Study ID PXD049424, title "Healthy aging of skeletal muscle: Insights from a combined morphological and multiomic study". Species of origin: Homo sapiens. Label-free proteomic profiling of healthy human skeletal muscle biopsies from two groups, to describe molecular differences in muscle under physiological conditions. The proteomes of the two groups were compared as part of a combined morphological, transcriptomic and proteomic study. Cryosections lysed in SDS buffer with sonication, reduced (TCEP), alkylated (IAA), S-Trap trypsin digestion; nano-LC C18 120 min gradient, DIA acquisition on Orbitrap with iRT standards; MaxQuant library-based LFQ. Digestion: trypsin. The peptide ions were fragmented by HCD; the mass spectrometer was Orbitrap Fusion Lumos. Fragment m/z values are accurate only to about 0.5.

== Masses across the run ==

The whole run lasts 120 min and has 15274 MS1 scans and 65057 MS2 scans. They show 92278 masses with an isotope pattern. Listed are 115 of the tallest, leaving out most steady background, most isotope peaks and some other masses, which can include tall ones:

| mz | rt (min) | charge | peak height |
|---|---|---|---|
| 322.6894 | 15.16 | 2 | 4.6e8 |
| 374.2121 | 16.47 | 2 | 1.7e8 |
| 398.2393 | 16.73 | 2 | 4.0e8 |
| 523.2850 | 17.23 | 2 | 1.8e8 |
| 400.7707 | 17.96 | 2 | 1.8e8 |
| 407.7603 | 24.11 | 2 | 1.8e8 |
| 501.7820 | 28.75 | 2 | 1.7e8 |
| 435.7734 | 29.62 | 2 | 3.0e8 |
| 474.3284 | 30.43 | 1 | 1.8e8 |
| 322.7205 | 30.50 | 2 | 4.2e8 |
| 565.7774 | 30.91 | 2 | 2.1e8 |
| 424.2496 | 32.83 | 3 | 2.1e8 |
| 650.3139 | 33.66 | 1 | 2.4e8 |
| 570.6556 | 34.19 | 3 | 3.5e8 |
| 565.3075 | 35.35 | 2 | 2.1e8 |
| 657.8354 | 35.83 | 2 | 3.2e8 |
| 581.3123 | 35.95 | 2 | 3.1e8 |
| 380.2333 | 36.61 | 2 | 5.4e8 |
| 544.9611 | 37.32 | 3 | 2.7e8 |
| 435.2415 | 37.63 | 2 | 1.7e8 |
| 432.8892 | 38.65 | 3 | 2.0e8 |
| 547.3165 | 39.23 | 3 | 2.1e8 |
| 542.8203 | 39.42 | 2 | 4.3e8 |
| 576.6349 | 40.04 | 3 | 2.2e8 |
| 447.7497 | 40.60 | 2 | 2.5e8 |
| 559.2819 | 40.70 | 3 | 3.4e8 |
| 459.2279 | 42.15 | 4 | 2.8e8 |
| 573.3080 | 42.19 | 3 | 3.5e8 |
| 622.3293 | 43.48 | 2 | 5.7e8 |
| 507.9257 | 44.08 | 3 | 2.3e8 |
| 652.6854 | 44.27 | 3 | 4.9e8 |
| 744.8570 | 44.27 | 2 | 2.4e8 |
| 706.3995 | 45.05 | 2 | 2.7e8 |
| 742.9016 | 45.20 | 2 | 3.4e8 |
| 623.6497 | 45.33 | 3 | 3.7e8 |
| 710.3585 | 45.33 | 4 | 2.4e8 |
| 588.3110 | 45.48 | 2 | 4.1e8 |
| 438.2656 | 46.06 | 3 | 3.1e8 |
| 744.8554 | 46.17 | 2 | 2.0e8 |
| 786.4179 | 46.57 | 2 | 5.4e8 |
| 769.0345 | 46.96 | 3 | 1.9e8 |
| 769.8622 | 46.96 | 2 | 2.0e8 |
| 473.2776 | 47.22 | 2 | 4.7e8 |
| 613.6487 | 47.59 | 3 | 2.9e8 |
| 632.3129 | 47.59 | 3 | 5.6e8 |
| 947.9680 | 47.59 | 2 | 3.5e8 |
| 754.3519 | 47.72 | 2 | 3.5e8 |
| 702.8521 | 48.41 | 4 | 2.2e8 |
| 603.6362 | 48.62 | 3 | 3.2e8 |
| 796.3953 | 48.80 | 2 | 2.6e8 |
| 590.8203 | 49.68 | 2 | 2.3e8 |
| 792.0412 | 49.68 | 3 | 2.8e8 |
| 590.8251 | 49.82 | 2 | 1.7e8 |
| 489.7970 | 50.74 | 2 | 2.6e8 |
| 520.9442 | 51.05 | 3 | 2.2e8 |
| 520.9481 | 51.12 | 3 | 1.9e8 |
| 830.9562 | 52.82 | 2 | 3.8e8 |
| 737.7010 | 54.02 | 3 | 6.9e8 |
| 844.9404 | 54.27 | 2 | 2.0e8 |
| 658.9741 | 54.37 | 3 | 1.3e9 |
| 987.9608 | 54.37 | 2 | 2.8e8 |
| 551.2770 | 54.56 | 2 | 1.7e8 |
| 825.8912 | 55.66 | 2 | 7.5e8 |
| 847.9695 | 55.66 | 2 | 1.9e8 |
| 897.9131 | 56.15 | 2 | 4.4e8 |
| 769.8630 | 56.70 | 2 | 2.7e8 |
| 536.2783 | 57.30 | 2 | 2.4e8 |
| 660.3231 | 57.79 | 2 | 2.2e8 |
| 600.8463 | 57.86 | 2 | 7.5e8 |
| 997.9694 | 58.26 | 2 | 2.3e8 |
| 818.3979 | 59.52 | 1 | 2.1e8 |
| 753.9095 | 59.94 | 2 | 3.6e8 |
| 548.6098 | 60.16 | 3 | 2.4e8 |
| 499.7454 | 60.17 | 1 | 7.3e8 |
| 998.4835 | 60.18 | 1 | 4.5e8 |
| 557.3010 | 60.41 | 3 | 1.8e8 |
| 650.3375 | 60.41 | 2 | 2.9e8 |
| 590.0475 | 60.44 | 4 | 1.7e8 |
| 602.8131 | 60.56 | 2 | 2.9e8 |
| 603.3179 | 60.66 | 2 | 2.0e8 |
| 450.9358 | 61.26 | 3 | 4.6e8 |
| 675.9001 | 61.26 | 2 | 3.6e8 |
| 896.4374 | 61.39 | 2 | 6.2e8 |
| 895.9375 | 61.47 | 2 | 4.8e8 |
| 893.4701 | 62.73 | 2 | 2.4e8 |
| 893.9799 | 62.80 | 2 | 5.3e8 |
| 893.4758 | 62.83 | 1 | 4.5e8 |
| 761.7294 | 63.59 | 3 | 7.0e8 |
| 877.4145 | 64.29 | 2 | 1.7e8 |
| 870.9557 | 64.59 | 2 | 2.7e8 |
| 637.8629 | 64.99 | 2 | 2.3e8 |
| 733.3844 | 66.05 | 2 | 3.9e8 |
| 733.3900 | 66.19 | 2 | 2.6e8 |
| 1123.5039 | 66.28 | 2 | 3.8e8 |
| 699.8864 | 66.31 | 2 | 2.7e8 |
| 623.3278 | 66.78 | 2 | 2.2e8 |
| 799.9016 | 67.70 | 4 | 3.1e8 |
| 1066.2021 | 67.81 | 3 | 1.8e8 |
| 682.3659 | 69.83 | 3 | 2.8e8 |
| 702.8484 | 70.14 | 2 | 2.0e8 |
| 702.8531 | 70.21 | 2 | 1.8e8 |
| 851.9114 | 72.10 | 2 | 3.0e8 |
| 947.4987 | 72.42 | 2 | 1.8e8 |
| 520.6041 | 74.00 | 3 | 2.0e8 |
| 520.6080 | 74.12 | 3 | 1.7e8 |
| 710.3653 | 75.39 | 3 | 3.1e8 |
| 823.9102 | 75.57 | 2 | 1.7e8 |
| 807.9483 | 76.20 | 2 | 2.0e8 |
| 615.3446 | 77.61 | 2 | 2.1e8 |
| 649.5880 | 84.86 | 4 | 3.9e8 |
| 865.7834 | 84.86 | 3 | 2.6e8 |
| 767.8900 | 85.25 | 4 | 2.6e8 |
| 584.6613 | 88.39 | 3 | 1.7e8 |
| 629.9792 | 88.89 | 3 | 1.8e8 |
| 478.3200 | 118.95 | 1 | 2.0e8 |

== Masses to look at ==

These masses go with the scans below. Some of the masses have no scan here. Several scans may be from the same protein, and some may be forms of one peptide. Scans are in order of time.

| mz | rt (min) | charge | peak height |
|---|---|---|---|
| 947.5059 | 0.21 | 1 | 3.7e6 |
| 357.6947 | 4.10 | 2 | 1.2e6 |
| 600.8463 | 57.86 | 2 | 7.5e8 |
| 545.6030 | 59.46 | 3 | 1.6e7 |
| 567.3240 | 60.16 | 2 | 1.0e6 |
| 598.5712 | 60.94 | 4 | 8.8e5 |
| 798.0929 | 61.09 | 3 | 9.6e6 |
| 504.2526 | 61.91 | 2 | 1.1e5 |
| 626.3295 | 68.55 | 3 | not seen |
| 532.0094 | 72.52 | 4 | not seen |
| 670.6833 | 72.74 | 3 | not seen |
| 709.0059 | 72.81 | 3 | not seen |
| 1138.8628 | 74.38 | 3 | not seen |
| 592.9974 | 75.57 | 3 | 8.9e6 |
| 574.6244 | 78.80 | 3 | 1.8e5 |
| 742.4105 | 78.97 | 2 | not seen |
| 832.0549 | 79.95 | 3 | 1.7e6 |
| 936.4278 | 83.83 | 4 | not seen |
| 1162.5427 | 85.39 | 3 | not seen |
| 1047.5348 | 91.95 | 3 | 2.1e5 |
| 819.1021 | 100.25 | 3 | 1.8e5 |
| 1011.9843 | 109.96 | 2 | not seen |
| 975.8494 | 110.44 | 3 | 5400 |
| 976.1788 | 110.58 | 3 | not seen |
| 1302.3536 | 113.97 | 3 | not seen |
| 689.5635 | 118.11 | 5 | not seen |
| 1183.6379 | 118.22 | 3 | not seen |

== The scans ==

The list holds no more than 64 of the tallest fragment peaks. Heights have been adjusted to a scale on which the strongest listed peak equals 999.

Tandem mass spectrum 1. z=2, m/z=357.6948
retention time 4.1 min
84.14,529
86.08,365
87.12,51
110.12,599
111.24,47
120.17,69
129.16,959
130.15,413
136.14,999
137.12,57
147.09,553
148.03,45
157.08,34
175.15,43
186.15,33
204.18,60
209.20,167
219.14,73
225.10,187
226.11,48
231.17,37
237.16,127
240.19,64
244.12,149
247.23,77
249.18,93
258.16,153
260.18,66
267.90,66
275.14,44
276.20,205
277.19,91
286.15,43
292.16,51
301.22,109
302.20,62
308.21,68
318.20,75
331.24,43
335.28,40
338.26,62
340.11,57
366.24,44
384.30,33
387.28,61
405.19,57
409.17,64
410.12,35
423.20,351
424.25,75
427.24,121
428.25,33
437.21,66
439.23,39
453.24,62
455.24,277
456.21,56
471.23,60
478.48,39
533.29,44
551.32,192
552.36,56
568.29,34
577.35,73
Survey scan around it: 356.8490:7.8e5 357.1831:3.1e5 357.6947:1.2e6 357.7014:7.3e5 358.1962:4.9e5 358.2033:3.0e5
Ion assignments: no assignments
Shortlist: unidentified

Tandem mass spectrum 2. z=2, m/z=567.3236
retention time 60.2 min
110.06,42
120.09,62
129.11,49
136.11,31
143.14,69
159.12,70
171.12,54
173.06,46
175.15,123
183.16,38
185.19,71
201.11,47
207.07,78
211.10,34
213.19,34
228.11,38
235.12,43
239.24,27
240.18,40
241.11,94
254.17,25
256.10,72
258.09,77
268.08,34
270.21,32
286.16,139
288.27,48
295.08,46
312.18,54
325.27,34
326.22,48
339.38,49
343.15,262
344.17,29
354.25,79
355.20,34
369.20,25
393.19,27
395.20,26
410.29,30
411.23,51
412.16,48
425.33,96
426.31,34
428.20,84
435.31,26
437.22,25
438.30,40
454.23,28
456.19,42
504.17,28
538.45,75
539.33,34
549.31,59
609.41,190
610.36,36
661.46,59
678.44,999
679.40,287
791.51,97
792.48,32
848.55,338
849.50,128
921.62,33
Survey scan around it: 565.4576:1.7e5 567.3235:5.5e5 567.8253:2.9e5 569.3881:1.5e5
Ion assignments:
  120.09 imm. F
  175.15 y1
  213.19 b2-NH3
  270.21 y2-H2O
  288.27 y2
  325.27 b3-H2O
  326.22 b3-NH3
  343.15 b3
  428.20 a4
  435.31 y3
  438.30 b4-H2O
  456.19 b4
  661.46 y5-NH3
  678.44 y5
  679.40 y5 isotope
  791.51 y6
  792.48 y6 isotope
Shortlist:
1. TQIIQDFLR (prob. 0.45)
2. anything else (prob. 0.55)
Protein: DNA ligase 3 (LIG3, P49916), if the peptide is right

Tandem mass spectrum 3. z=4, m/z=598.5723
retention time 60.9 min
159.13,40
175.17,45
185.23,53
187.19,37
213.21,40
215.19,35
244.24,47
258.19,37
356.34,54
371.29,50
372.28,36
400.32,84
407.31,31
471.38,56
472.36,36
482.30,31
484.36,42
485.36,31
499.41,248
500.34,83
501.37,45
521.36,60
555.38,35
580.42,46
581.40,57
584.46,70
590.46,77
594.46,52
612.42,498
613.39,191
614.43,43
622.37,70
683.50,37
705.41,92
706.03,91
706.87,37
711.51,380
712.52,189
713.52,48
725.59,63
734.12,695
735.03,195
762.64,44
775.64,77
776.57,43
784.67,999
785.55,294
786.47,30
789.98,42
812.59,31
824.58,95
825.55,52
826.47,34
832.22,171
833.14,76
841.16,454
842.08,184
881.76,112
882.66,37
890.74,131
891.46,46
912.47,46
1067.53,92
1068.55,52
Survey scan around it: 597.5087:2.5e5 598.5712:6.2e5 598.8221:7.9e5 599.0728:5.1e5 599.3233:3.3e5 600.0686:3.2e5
Ion assignments:
  159.13 imm. W
  175.17 y1
  356.34 b7²⁺
  400.32 b4
  407.31 y3
  471.38 a5
  482.30 b5-NH3
  499.41 b5
  500.34 b5 isotope
  521.36 y4
  612.42 b6 or y11²⁺
  622.37 y5
  683.50 a7
  705.41 y12²⁺
  711.51 b7 or b13²⁺
  734.12 y13²⁺
  784.67 y14²⁺
  824.58 b8
  825.55 b8 isotope
  832.22 y15-H2O²⁺
  841.16 y15²⁺
  890.74 y16²⁺
  1067.53 y10
  1068.55 y10 isotope
Shortlist:
1. KGDVVIVLTGWRPGSGFTNTMR (prob. 0.99)
Protein: Pyruvate kinase PKM (PKM, P14618)

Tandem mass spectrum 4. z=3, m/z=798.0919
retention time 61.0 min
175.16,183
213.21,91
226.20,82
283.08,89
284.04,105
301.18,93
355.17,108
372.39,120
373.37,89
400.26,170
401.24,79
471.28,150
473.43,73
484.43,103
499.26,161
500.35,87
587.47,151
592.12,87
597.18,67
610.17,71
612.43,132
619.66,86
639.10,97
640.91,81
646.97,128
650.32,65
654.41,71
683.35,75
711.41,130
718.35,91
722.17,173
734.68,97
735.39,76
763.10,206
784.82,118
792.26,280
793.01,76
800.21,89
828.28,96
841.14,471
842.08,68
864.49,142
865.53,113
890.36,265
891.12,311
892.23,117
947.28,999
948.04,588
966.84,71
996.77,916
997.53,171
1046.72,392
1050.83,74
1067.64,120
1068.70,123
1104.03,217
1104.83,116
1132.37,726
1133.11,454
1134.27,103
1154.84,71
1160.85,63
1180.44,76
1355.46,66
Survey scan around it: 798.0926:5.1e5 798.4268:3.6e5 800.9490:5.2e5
Relative to scan 3, the neutral mass is about 0.99 Da heavier. The peaks in common include that scan's b4, b5, y1, y14²⁺, y15²⁺ and y16²⁺.
Ion assignments:
  175.16 y1
  283.08 b3-H2O
  301.18 b3
  400.26 b4
  471.28 y12³⁺ or a5
  499.26 b5
  612.43 b6
  711.41 b7 or b13²⁺
  784.82 y14²⁺
  792.26 parent-H2O³⁺
  841.14 y15²⁺
  891.12 y16²⁺
  947.28 y17²⁺
  996.77 y18²⁺
  1046.72 y19²⁺
  1104.03 y20²⁺
  1132.37 y21²⁺
Shortlist:
1. KGDVVIVLTGWRPGSGFTN[Deamidated]TMR (prob. 0.55)
2. KGDVVIVLTGWRPGSGFTNTMR isolated at M+1 (prob. 0.25)
3. anything else (prob. 0.20)
Protein: Pyruvate kinase PKM (PKM, P14618), if the peptide is right

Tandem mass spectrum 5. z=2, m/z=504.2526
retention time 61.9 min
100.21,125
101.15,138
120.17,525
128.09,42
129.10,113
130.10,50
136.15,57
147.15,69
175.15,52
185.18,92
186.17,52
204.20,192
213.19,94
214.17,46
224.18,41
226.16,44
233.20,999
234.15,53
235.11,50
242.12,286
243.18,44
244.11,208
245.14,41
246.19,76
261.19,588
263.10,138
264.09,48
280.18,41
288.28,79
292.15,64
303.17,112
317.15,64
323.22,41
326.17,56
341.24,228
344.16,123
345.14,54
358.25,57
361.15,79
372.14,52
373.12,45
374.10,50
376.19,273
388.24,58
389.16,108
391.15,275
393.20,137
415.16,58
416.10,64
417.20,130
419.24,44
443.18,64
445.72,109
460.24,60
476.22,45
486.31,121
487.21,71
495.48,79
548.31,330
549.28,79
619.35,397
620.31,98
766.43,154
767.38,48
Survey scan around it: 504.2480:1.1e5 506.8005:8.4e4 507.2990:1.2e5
Ion assignments:
  100.21 a1
  120.17 imm. F
  128.09 b1
  129.10 y1-H2O
  147.15 y1
  204.20 y2
  224.18 b2-H2O
  242.12 b2
  303.17 y3
  361.15 a3
  372.14 b3-NH3
  389.16 b3
  417.20 y4
  443.18 b4-NH3
  460.24 b4
  548.31 y5
  549.28 y5 isotope
  619.35 y6
  620.31 y6 isotope
  766.43 y7
  767.38 y7 isotope
Shortlist:
1. [Formyl]-VNFAMNVGK (prob. 0.85)
2. anything else (prob. 0.15)
Protein: Pyruvate kinase PKM (PKM, P14618)

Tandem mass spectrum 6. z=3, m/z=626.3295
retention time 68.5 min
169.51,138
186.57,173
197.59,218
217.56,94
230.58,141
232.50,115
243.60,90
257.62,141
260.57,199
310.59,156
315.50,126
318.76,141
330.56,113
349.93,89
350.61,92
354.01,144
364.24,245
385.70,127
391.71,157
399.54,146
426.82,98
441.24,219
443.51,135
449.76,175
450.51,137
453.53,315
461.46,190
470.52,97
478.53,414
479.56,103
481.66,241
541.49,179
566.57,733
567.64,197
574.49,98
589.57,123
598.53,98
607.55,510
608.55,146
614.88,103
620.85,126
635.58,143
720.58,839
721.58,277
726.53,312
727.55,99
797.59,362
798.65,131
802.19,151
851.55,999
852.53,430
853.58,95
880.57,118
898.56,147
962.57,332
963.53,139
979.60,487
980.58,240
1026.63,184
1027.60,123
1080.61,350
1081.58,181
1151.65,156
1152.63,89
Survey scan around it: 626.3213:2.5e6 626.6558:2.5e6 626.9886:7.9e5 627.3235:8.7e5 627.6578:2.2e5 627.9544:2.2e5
Ion assignments:
  399.54 b8²⁺
  449.76 b9²⁺
  453.53 b5
  461.46 y4-NH3
  478.53 y4
  479.56 y4 isotope
  566.57 b6
  567.64 b6 isotope
  607.55 y5
  608.55 y5 isotope
  720.58 y6
  721.58 y6 isotope
  726.53 b7
  727.55 b7 isotope
  797.59 b8
  798.65 b8 isotope
  851.55 y7
  852.53 y7 isotope
  898.56 b9
  979.60 y8
  980.58 y8 isotope
  1026.63 b10
  1027.60 b10 isotope
  1080.61 y9
  1081.58 y9 isotope
  1151.65 y10
  1152.63 y10 isotope
Shortlist:
1. AGKPVIC[Carbamidomethyl]ATQMLESMIK (prob. 0.99)
Protein: Pyruvate kinase PKM (PKM, P14618)

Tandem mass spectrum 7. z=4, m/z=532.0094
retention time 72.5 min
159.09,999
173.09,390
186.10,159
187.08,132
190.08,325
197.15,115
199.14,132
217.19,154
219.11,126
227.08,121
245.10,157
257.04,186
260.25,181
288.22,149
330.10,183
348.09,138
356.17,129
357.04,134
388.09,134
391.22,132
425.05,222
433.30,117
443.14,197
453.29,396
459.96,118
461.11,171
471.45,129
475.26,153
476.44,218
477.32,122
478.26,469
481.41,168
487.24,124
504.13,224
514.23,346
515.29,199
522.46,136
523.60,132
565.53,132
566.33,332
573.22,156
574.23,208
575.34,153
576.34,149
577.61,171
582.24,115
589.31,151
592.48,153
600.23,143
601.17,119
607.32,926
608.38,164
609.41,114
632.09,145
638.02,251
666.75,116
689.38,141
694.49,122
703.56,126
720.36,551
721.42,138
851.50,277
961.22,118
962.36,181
Relative to scan 6, the neutral mass is about 248.04 Da heavier. Recurring here: scan 6's b5, b6, y4, y5, y6 and y7. Shifted by that mass, divided by the ion's charge: scan 6's b9²⁺ to 574.23.
Ion assignments:
  260.25 y2
  391.22 y3
  453.29 b5
  478.26 y4
  514.23 b8-H2O²⁺
  566.33 b6
  574.23 b9²⁺
  589.31 y5-H2O
  607.32 y5
  608.38 y5 isotope
  638.02 b10²⁺
  694.49 b11-H2O²⁺
  703.56 b11²⁺
  720.36 y6
  721.42 y6 isotope
  851.50 y7
Shortlist:
1. AGKPVIC[Glutathione]ATQMLESMIK (prob. 0.90)
Protein: Pyruvate kinase PKM (PKM, P14618)

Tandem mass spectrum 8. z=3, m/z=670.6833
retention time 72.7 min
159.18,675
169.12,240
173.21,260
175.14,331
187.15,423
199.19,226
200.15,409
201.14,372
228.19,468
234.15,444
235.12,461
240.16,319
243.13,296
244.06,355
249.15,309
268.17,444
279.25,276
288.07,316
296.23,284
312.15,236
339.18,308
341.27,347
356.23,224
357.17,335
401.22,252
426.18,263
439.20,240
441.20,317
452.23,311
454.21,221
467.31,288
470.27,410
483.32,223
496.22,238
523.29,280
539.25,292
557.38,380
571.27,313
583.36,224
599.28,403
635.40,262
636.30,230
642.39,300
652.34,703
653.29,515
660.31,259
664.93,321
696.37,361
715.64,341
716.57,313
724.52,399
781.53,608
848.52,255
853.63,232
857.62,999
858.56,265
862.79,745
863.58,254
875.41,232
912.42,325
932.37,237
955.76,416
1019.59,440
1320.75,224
Ion assignments:
  159.18 imm. W
  169.12 b2-H2O
  187.15 b2
  234.15 y2
  268.17 b3-H2O
  496.22 y4 or b8²⁺
  583.36 y5
  660.31 y11²⁺
  664.93 parent-H2O³⁺
  696.37 y6
  781.53 y13²⁺
  862.79 y14²⁺
  912.42 y15²⁺
  932.37 y8 or b16²⁺
  955.76 y16²⁺
  1019.59 y9
Shortlist:
1. VSVYLQ[Deamidated]NWSHVLSYVSK (prob. 0.70)
2. VSVYLQN[Deamidated]WSHVLSYVSK (prob. 0.25)
The peaks do not settle the modification site.
Protein: COP9 signalosome complex subunit 1 (GPS1, Q13098)

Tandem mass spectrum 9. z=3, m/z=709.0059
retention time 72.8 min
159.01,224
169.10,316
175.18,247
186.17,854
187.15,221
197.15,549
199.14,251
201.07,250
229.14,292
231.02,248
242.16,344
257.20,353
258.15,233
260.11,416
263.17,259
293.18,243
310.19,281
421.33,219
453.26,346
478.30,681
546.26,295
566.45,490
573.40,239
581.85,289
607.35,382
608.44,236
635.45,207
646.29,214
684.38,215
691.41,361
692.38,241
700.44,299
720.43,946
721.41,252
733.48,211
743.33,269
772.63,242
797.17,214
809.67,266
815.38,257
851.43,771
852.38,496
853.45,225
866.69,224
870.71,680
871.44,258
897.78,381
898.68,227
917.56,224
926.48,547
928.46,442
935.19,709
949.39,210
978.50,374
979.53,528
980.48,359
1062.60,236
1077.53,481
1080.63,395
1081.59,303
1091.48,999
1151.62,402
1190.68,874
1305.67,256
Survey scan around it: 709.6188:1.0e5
Same neutral mass as scan 7, in a different charge state and at about the same time. The peaks in common include that scan's b5, b6, y2, y4, y5, y6 and y7.
Ion assignments:
  229.14 a3
  242.16 y2-H2O
  257.20 b3
  260.11 y2
  453.26 b5
  478.30 y4
  566.45 b6
  607.35 y5
  720.43 y6
  721.41 y6 isotope
  815.38 b13-H2O²⁺
  851.43 y7
  852.38 y7 isotope
  935.19 y14²⁺
  979.53 y8
  980.48 y8 isotope
  1062.60 y9-H2O
  1080.63 y9
  1081.59 y9 isotope
  1151.62 y10
Shortlist:
1. AGKPVIC[Glutathione]ATQMLESMIK (prob. 0.85)
2. anything else (prob. 0.15)
Protein: Pyruvate kinase PKM (PKM, P14618)

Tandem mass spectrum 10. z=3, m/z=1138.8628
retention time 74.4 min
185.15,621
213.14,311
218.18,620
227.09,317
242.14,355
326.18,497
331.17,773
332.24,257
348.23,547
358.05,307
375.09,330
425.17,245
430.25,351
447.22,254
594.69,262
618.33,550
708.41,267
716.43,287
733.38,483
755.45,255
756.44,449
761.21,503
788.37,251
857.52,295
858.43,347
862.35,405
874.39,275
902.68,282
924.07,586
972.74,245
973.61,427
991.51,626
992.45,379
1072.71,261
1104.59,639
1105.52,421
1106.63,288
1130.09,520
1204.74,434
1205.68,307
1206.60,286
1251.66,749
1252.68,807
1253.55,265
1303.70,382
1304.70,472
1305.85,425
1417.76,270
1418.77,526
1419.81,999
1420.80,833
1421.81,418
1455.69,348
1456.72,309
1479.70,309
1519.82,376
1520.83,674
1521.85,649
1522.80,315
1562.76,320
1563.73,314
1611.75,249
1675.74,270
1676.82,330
Ion assignments:
  185.15 a2
  213.14 b2
  348.23 y3
  447.22 y4
  618.33 y6
  733.38 y7
  862.35 y8
  902.68 b16²⁺
  991.51 y9
  992.45 y9 isotope
  1104.59 y10
  1105.52 y10 isotope
  1251.66 y11
  1479.70 y13
  1562.76 b14
  1563.73 b14 isotope
  1675.74 b15
  1676.82 b15 isotope
Shortlist:
1. IVTNYFSAHDNDANLQMDIFLEEDGNVNSK isolated at M+1 (prob. 0.80)
2. anything else (prob. 0.20)
Protein: Coagulation factor XIII A chain (F13A1, P00488), if the peptide is right

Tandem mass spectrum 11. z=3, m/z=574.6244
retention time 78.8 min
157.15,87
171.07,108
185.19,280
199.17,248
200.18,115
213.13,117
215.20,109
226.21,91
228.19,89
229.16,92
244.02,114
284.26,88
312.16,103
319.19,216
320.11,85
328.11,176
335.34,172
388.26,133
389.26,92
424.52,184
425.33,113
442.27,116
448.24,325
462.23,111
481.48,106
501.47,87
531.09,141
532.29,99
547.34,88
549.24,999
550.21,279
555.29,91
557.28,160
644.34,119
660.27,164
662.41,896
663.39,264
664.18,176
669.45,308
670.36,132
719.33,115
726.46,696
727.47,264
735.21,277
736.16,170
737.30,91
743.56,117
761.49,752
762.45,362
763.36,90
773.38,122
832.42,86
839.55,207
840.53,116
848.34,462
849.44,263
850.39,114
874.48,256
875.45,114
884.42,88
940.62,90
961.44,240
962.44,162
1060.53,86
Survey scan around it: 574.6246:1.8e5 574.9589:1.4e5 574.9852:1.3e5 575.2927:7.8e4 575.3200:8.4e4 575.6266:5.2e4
Ion assignments:
  319.19 y3
  448.24 y4
  481.48 b7²⁺
  549.24 y5
  550.21 y5 isotope
  644.34 y6-H2O
  662.41 y6
  663.39 y6 isotope
  735.21 b5
  736.16 b5 isotope
  761.49 y7
  762.45 y7 isotope
  848.34 b6
  849.44 b6 isotope
  874.48 y8
  875.45 y8 isotope
  961.44 b7
  962.44 b7 isotope
  1060.53 b8
Shortlist:
1. C[Glutathione]LAAALIVLTESGR (prob. 0.80)
2. anything else (prob. 0.20)
Protein: a variant or close relative of Pyruvate kinase PKM (PKM, P14618), if the peptide is right

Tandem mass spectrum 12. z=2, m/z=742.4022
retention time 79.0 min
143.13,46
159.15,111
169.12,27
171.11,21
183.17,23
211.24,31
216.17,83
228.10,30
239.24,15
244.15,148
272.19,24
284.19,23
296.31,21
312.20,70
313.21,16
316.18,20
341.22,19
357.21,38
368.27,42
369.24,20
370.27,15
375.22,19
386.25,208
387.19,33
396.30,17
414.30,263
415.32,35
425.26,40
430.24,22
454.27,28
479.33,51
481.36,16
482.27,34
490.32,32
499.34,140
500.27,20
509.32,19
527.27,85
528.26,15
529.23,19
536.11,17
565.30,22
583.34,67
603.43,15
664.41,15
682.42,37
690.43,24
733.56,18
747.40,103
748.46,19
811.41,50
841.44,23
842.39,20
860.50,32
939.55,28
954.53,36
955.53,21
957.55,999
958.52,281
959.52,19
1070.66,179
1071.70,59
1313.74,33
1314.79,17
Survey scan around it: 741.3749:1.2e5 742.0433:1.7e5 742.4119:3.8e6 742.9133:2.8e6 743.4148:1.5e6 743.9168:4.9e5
Ion assignments:
  211.24 b2-NH3
  228.10 b2
  396.30 y4-H2O
  414.30 y4
  415.32 y4 isotope
  479.33 y9²⁺
  499.34 a5
  509.32 b5-H2O
  527.27 b5
  811.41 b8
  939.55 b9
  957.55 y9
  958.52 y9 isotope
  1070.66 b10
  1071.70 b10 isotope
Shortlist:
1. VQGLEGNLQMPGIK (prob. 0.45)
2. anything else (prob. 0.55)
Protein: Neuroblast differentiation-associated protein AHNAK (AHNAK, Q09666), if the peptide is right

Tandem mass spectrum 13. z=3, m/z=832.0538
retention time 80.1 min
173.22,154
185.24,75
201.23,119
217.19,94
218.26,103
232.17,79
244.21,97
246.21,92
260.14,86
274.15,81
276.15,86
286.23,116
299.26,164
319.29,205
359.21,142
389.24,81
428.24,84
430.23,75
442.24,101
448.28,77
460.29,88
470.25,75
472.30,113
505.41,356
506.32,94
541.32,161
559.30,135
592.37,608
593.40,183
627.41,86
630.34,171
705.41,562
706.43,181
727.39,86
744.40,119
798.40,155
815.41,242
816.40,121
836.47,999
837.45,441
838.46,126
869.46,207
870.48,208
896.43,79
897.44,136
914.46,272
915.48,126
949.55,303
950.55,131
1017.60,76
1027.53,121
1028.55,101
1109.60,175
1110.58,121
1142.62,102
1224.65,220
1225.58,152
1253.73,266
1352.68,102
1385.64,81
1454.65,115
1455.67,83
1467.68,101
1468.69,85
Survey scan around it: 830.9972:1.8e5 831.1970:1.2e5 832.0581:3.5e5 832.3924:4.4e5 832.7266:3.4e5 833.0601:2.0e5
Ion assignments:
  173.22 a2 or b4²⁺
  201.23 b2 or y2-NH3
  218.26 y2
  319.29 y3
  430.23 y4-H2O
  442.24 b5-H2O
  448.28 y4
  460.29 b5
  505.41 y5
  506.32 y5 isotope
  541.32 b6-H2O
  559.30 b6
  592.37 y6
  593.40 y6 isotope
  630.34 b7
  705.41 y7
  706.43 y7 isotope
  727.39 b8-NH3
  744.40 b8
  798.40 b9-NH3
  815.41 b9
  816.40 b9 isotope
  836.47 y8
  837.45 y8 isotope
  896.43 b10-H2O
  897.44 b10-NH3
  914.46 b10
  915.48 b10 isotope
  949.55 y9
  950.55 y9 isotope
  1027.53 b11
  1109.60 y10
  1110.58 y10 isotope
  1142.62 b12
  1224.65 y11
  1225.58 y11 isotope
  1352.68 y13
  1385.64 b15
  1467.68 y14
  1468.69 y14 isotope
Shortlist:
1. AEGSDVANAVLDGADC[Carbamidomethyl]IMLSGETAK (prob. 0.99)
Protein: Pyruvate kinase PKM (PKM, P14618)

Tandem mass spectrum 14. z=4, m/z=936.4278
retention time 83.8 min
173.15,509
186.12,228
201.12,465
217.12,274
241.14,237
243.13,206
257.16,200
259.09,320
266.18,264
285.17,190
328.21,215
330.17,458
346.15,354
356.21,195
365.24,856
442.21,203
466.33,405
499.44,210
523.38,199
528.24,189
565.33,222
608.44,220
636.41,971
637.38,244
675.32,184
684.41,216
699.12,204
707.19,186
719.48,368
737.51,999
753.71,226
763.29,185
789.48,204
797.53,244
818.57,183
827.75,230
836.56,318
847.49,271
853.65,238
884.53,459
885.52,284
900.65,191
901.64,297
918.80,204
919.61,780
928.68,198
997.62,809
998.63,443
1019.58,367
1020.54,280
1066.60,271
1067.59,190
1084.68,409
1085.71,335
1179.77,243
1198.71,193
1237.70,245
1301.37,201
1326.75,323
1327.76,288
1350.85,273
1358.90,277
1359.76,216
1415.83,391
Ion assignments:
  173.15 a2 or y3²⁺
  201.12 b2
  257.16 y2-NH3
  442.21 b5-H2O
  684.41 y6
  753.71 y14²⁺
  847.49 y7
  853.65 y16²⁺
  918.80 y17²⁺
  1019.58 y9 or b18²⁺
  1179.77 y19²⁺
  1301.37 y22²⁺
  1358.90 y23²⁺
Shortlist:
1. AEGSDVANAVLDGADC[Glutathione]IMLSGETAKGDYPLEAVR (prob. 0.30)
2. anything else (prob. 0.70)
Protein: Pyruvate kinase PKM (PKM, P14618), if the peptide is right

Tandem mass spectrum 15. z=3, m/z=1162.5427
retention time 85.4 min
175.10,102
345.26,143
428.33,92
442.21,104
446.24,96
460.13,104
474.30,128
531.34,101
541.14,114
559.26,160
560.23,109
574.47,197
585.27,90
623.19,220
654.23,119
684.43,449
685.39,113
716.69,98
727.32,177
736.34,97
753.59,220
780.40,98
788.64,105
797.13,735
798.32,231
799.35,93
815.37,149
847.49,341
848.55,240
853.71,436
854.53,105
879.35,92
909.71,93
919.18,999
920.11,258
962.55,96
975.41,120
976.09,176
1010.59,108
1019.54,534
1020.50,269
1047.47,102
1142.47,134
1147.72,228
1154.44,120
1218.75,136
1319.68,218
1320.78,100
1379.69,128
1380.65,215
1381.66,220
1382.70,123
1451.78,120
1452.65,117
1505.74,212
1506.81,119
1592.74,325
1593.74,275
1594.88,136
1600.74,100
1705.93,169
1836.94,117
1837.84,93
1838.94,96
Against scan 13, the neutral mass is about 991.47 Da heavier. Shared peaks include scan 13's b5, b6, b9 and b12.
Ion assignments:
  175.10 y1
  345.26 y3
  442.21 b5-H2O
  460.13 b5
  474.30 y4
  559.26 b6
  574.47 y10²⁺
  684.43 y6
  685.39 y6 isotope
  727.32 b8-NH3
  753.59 y14²⁺
  797.13 y15²⁺
  815.37 b9
  847.49 y7
  848.55 y7 isotope
  853.71 y16²⁺
  919.18 y17²⁺
  962.55 y8
  975.41 y18²⁺
  1010.59 b21-H2O²⁺ or b11-NH3
  1019.54 y9
  1020.50 y9 isotope
  1142.47 b12
  1147.72 y10
  1218.75 y11
  1319.68 y12
  1320.78 y12 isotope
  1505.74 y14
  1592.74 y15
  1593.74 y15 isotope
  1705.93 y16
  1836.94 y17
  1837.84 y17 isotope
Shortlist:
1. AEGSDVANAVLDGADC[Trioxidation]IMLSGETAKGDYPLEAVR (prob. 0.85)
2. anything else (prob. 0.15)
Protein: Pyruvate kinase PKM (PKM, P14618)

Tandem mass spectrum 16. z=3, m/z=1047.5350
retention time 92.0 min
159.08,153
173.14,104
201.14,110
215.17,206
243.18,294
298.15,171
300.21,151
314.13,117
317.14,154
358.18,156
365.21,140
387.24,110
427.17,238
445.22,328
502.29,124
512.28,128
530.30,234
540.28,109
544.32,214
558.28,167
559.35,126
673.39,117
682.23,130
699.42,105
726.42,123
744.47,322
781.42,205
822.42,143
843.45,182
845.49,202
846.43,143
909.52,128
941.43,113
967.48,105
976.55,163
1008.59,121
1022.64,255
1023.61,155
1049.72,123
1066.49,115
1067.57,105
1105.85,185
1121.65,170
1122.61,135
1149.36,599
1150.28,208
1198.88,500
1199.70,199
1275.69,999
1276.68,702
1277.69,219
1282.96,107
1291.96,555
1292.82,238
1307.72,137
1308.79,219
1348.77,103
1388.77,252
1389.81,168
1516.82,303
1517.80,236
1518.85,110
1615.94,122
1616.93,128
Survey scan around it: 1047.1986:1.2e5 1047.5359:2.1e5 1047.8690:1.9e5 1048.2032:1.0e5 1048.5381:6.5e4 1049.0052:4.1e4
Ion assignments:
  159.08 imm. W
  215.17 a2
  243.18 b2
  300.21 y3-NH3
  317.14 y3
  358.18 b3
  427.17 b4-H2O
  445.22 b4
  530.30 a5
  540.28 b5-H2O
  544.32 y5
  558.28 b5
  673.39 y6
  726.42 b6-H2O or y7-H2O
  744.47 y7
  843.45 b7
  845.49 y8
  941.43 y17²⁺
  976.55 y9
  1105.85 y20²⁺
  1149.36 y21²⁺
  1198.88 y22²⁺ or b21²⁺
  1275.69 y12
  1276.68 y12 isotope
  1291.96 y23²⁺
  1388.77 y13
  1389.81 y13 isotope
  1516.82 y14
  1517.80 y14 isotope
  1615.94 y15
  1616.93 y15 isotope
Shortlist:
1. LEDSLWVSLTDQHVQLPMAMTAENLAVK isolated at M+1 (prob. 0.50)
2. LEDSLWVSLTDQ[Deamidated]HVQLPMAMTAENLAVK (prob. 0.15)
3. LEDSLWVSLTDQHVQ[Deamidated]LPMAMTAENLAVK (prob. 0.15)
4. anything else (prob. 0.20)
Protein: 3-ketoacyl-CoA thiolase, mitochondrial (ACAA2, P42765)

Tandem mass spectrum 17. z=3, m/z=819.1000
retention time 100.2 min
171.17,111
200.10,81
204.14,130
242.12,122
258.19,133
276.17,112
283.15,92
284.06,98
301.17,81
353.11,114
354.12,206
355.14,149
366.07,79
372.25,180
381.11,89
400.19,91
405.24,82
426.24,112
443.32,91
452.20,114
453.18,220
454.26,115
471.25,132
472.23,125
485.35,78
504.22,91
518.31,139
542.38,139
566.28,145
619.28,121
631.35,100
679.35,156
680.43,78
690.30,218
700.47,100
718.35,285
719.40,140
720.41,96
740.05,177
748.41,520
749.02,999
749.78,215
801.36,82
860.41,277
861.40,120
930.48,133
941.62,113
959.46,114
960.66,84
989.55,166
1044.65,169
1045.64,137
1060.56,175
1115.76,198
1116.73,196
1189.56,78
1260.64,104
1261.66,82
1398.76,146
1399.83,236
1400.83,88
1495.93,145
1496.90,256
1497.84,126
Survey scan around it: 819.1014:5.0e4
Ion assignments:
  171.17 b2
  258.19 y2-H2O
  276.17 y2
  366.07 b8²⁺
  372.25 b4
  405.24 y3
  443.32 a5
  471.25 b5
  518.31 y4
  542.38 b6
  631.35 y5
  718.35 y6
  719.40 y6 isotope
  748.41 y13²⁺
  930.48 y8
  941.62 b11-H2O
  959.46 b11
  1044.65 y9
  1045.64 y9 isotope
  1115.76 y10
  1398.76 y12
  1495.93 y13
Shortlist:
1. AVNSVASTTGAPPWANLVSILEEK isolated at M+1 (prob. 0.75)
2. AVNSVASTTGAPPWAN[Deamidated]LVSILEEK (prob. 0.15)
Either deamidation, or the instrument picked a heavier isotope.
Protein: FH1/FH2 domain-containing protein 1 (FHOD1, Q9Y613)

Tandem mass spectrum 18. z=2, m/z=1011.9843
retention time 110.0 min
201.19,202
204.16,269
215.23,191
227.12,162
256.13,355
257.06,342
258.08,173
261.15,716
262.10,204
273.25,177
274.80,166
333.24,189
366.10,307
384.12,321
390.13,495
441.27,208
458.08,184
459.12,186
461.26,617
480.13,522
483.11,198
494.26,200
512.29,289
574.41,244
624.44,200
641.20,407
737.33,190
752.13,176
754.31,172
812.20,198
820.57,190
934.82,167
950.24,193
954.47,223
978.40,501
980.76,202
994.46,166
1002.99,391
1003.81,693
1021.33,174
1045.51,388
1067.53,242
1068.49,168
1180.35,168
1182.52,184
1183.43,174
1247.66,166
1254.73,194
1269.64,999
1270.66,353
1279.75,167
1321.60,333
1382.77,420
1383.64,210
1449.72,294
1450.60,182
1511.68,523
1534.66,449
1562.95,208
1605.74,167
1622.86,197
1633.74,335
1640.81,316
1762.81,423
Ion assignments: no assignments
Shortlist: no reliable match

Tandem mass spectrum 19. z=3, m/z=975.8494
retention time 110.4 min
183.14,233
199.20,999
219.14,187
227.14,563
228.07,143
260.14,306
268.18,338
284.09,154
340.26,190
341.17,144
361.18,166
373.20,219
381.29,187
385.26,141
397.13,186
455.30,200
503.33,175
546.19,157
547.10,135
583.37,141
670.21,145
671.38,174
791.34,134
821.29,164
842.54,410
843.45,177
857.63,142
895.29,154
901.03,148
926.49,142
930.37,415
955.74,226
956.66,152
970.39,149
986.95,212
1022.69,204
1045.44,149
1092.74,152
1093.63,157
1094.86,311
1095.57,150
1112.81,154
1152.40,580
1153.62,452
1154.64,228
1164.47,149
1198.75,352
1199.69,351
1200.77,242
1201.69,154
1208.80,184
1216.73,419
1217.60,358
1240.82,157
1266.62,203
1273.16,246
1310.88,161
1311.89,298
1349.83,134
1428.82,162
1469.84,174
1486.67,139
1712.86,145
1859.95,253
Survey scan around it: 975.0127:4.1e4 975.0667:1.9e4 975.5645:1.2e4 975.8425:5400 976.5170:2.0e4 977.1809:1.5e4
Ion assignments:
  199.20 a2
  227.14 b2
  260.14 y2
  284.09 b3
  373.20 y3
  381.29 b4
  583.37 y5-NH3
  842.54 y7
  843.45 y7 isotope
  926.49 a9
  930.37 y15²⁺
  955.74 y8
  956.66 y8 isotope
  986.95 y16²⁺
  1092.74 y9
  1094.86 y18²⁺
  1152.40 y19²⁺
  1216.73 y20²⁺
  1273.16 y21²⁺
  1469.84 y12
Shortlist:
1. IIGPLEDSELFNQDDFHLLENIILK (prob. 0.99)
Protein: UDP-glucose:glycoprotein glucosyltransferase 1 (UGGT1, Q9NYU2)

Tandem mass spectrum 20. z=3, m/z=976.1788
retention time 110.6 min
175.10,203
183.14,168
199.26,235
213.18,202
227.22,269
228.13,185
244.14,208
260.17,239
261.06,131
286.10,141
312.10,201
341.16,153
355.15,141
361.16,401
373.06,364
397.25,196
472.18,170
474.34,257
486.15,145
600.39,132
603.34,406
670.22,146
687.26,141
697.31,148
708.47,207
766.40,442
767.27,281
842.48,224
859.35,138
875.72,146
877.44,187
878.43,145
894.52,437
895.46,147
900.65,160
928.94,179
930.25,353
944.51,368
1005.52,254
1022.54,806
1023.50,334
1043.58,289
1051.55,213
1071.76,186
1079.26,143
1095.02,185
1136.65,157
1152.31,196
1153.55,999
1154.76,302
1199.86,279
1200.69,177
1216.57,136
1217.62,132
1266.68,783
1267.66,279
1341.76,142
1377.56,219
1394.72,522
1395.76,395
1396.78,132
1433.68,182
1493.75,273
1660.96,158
Ion assignments:
  199.26 a2
  227.22 b2
  260.17 y2
  355.15 y3-H2O
  373.06 y3
  486.15 y4
  600.39 y5
  842.48 y7
  900.65 y23³⁺
  930.25 y15²⁺
  1095.02 y18²⁺
  1152.31 y19²⁺
  1216.57 y20²⁺
Shortlist:
1. IIGPLEDSELFNQDDFHLLENIILK isolated at M+1 (prob. 0.65)
2. IIGPLEDSELFN[Deamidated]QDDFHLLENIILK (prob. 0.10)
3. IIGPLEDSELFNQ[Deamidated]DDFHLLENIILK (prob. 0.10)
4. anything else (prob. 0.15)
Protein: UDP-glucose:glycoprotein glucosyltransferase 1 (UGGT1, Q9NYU2)

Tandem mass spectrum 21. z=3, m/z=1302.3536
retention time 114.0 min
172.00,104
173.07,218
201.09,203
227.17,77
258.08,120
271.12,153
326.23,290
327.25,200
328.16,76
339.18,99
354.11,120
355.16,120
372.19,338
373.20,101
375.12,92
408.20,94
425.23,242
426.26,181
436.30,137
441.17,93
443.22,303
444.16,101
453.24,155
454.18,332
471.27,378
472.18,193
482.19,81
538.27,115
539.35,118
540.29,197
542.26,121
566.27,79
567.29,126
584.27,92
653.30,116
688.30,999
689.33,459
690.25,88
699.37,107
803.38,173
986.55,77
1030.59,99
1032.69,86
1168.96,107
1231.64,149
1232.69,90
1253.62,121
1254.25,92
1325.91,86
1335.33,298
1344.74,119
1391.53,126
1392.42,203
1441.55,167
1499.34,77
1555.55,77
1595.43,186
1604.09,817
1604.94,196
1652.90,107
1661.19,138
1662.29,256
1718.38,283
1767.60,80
Ion assignments:
  173.07 a2
  201.09 b2
  227.17 b5-H2O²⁺
  258.08 b3
  354.11 b4-H2O
  355.16 b4-NH3
  372.19 b4
  373.20 b4 isotope
  375.12 y3
  443.22 a5
  453.24 b5-H2O
  454.18 b5-NH3
  471.27 b5
  566.27 b6-H2O
  567.29 b6-NH3
  584.27 b6
  688.30 y6
  689.33 y6 isotope
  699.37 b7
  803.38 y7
  1030.59 y9
  1168.96 y21²⁺
  1231.64 y11
  1232.69 y11 isotope
  1253.62 y23²⁺
  1335.33 y24²⁺
  1344.74 y12
  1391.53 y25²⁺
  1441.55 y26²⁺
  1555.55 y28²⁺
  1604.09 y29²⁺
  1661.19 y30²⁺
  1718.38 y31²⁺
  1767.60 y32²⁺
Shortlist:
1. SLGNVIDPLDVIYGISLQGLHN[Deamidated]QLLNSNLDPSEVEK (prob. 0.35)
2. SLGNVIDPLDVIYGISLQGLHNQ[Deamidated]LLNSNLDPSEVEK (prob. 0.30)
3. SLGNVIDPLDVIYGISLQ[Deamidated]GLHNQLLNSNLDPSEVEK (prob. 0.20)
4. anything else (prob. 0.15)
The peaks do not settle the modification site.
Protein: Valine--tRNA ligase (VARS1, P26640)

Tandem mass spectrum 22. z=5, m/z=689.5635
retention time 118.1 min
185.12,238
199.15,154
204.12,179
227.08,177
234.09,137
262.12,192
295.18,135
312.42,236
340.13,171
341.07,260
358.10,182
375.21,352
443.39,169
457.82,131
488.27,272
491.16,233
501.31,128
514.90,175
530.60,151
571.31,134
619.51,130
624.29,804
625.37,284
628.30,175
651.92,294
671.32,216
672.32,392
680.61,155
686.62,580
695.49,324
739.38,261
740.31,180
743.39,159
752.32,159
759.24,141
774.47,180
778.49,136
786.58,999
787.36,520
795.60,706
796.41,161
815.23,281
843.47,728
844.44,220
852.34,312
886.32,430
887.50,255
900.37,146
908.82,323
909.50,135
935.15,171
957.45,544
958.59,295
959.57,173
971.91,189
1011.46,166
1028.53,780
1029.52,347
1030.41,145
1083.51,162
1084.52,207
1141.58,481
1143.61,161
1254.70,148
Ion assignments:
  204.12 y2
  341.07 y3
  514.90 y10²⁺
  571.31 y11²⁺
  624.29 y6
  625.37 y6 isotope
  651.92 b11²⁺
  695.49 b12²⁺
  739.38 y7
  795.60 b14²⁺
  815.23 y15²⁺
  852.34 b15²⁺
  886.32 y8
  887.50 y8 isotope
  908.82 b16²⁺
  957.45 y9
  958.59 y9 isotope
  1011.46 y10-NH3
  1028.53 y10
  1029.52 y10 isotope
  1141.58 y11
  1254.70 y12
Shortlist:
1. MPTTHQIHVEQSISLLLNFLLAAFDPEGHGK (prob. 0.99)
Protein: Dystrobrevin alpha (DTNA, Q9Y4J8)

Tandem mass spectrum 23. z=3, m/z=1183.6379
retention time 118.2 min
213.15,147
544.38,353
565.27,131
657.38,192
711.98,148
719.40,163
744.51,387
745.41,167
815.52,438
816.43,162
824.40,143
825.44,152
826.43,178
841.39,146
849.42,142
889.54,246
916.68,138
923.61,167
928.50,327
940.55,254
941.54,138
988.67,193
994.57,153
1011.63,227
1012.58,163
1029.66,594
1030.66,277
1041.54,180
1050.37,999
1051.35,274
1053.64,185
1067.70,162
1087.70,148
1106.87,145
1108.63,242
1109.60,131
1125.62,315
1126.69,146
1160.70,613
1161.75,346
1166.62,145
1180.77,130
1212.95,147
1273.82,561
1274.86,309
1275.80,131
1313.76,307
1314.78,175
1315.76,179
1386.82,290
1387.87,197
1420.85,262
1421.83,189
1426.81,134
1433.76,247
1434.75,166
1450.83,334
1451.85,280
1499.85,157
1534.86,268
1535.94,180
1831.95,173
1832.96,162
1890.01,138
Ion assignments:
  544.38 y6
  657.38 y7
  744.51 y8
  745.41 y8 isotope
  815.52 y9
  816.43 y9 isotope
  916.68 y18²⁺
  923.61 b8-NH3
  928.50 y10
  940.55 b8
  941.54 b8 isotope
  994.57 b9-NH3
  1011.63 b9
  1012.58 b9 isotope
  1029.66 y11
  1030.66 y11 isotope
  1050.37 y21²⁺
  1106.87 y22²⁺
  1108.63 b10-NH3
  1109.60 b10-NH3 isotope
  1125.62 b10
  1126.69 b10 isotope
  1160.70 y12
  1161.75 y12 isotope
  1212.95 y24²⁺
  1273.82 y13
  1274.86 y13 isotope
  1420.85 y14
  1421.83 y14 isotope
  1433.76 b13-NH3
  1434.75 b13-NH3 isotope
  1450.83 b13
  1451.85 b13 isotope
  1534.86 y15
  1535.94 y15 isotope
  1831.95 y18
  1832.96 y18 isotope
Shortlist:
1. QKIEEAQLANPDIPLGPAENFLMTLASIGGLAAR (prob. 0.90)
Protein: FH1/FH2 domain-containing protein 1 (FHOD1, Q9Y613)

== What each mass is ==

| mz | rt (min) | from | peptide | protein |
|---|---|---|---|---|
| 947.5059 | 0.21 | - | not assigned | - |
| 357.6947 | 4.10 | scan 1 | not assigned | - |
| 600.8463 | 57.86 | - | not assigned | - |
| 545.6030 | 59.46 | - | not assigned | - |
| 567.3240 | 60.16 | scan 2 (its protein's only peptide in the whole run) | TQIIQDFLR (only a guess) | LIG3, if the peptide is right (rests on one peptide) |
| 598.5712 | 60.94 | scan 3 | KGDVVIVLTGWRPGSGFTNTMR | PKM |
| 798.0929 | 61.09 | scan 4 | KGDVVIVLTGWRPGSGFTN[Deamidated]TMR (uncertain) | PKM, if the peptide is right |
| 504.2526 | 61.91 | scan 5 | [Formyl]-VNFAMNVGK | PKM |
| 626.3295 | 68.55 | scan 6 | AGKPVIC[Carbamidomethyl]ATQMLESMIK | PKM |
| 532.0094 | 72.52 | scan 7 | AGKPVIC[Glutathione]ATQMLESMIK | PKM |
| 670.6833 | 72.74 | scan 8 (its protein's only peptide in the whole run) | VSVYLQ[Deamidated]NWSHVLSYVSK (site uncertain) | GPS1 (rests on one peptide) |
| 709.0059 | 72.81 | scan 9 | AGKPVIC[Glutathione]ATQMLESMIK | PKM |
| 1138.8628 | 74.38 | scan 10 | IVTNYFSAHDNDANLQMDIFLEEDGNVNSK isolated at M+1 (uncertain) | F13A1, if the peptide is right |
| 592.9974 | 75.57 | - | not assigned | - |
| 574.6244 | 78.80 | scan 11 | C[Glutathione]LAAALIVLTESGR (uncertain) | a variant or close relative of PKM, if the peptide is right |
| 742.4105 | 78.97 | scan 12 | VQGLEGNLQMPGIK (only a guess) | AHNAK, if the peptide is right |
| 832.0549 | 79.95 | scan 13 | AEGSDVANAVLDGADC[Carbamidomethyl]IMLSGETAK | PKM |
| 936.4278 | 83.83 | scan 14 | AEGSDVANAVLDGADC[Glutathione]IMLSGETAKGDYPLEAVR (only a guess) | PKM, if the peptide is right |
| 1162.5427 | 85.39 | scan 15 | AEGSDVANAVLDGADC[Trioxidation]IMLSGETAKGDYPLEAVR | PKM |
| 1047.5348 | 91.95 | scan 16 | LEDSLWVSLTDQHVQLPMAMTAENLAVK isolated at M+1 (modification uncertain) | ACAA2 |
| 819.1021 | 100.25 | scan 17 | AVNSVASTTGAPPWANLVSILEEK isolated at M+1 (uncertain) | FHOD1 |
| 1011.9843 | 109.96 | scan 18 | not assigned | - |
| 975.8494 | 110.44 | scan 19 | IIGPLEDSELFNQDDFHLLENIILK | UGGT1 |
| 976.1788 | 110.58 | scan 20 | IIGPLEDSELFNQDDFHLLENIILK isolated at M+1 (modification uncertain) | UGGT1 |
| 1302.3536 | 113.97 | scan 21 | SLGNVIDPLDVIYGISLQGLHN[Deamidated]QLLNSNLDPSEVEK (site uncertain) | VARS1 |
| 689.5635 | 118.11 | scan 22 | MPTTHQIHVEQSISLLLNFLLAAFDPEGHGK | DTNA |
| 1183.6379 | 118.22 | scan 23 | QKIEEAQLANPDIPLGPAENFLMTLASIGGLAAR | FHOD1 |

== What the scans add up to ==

- Scans 3, 5, 6, 7, 9, 13 and 15: 5 peptides of Pyruvate kinase PKM (PKM, P14618). These scans cover residues 320-336, 343-376, 490-498 and 505-526 of its 531 residues. Scans 4, 11 and 14 may belong here too.
- Scans 17 and 23: 2 peptides of FH1/FH2 domain-containing protein 1 (FHOD1, Q9Y613). These scans cover residues 243-266 and 747-780 of its 1164 residues.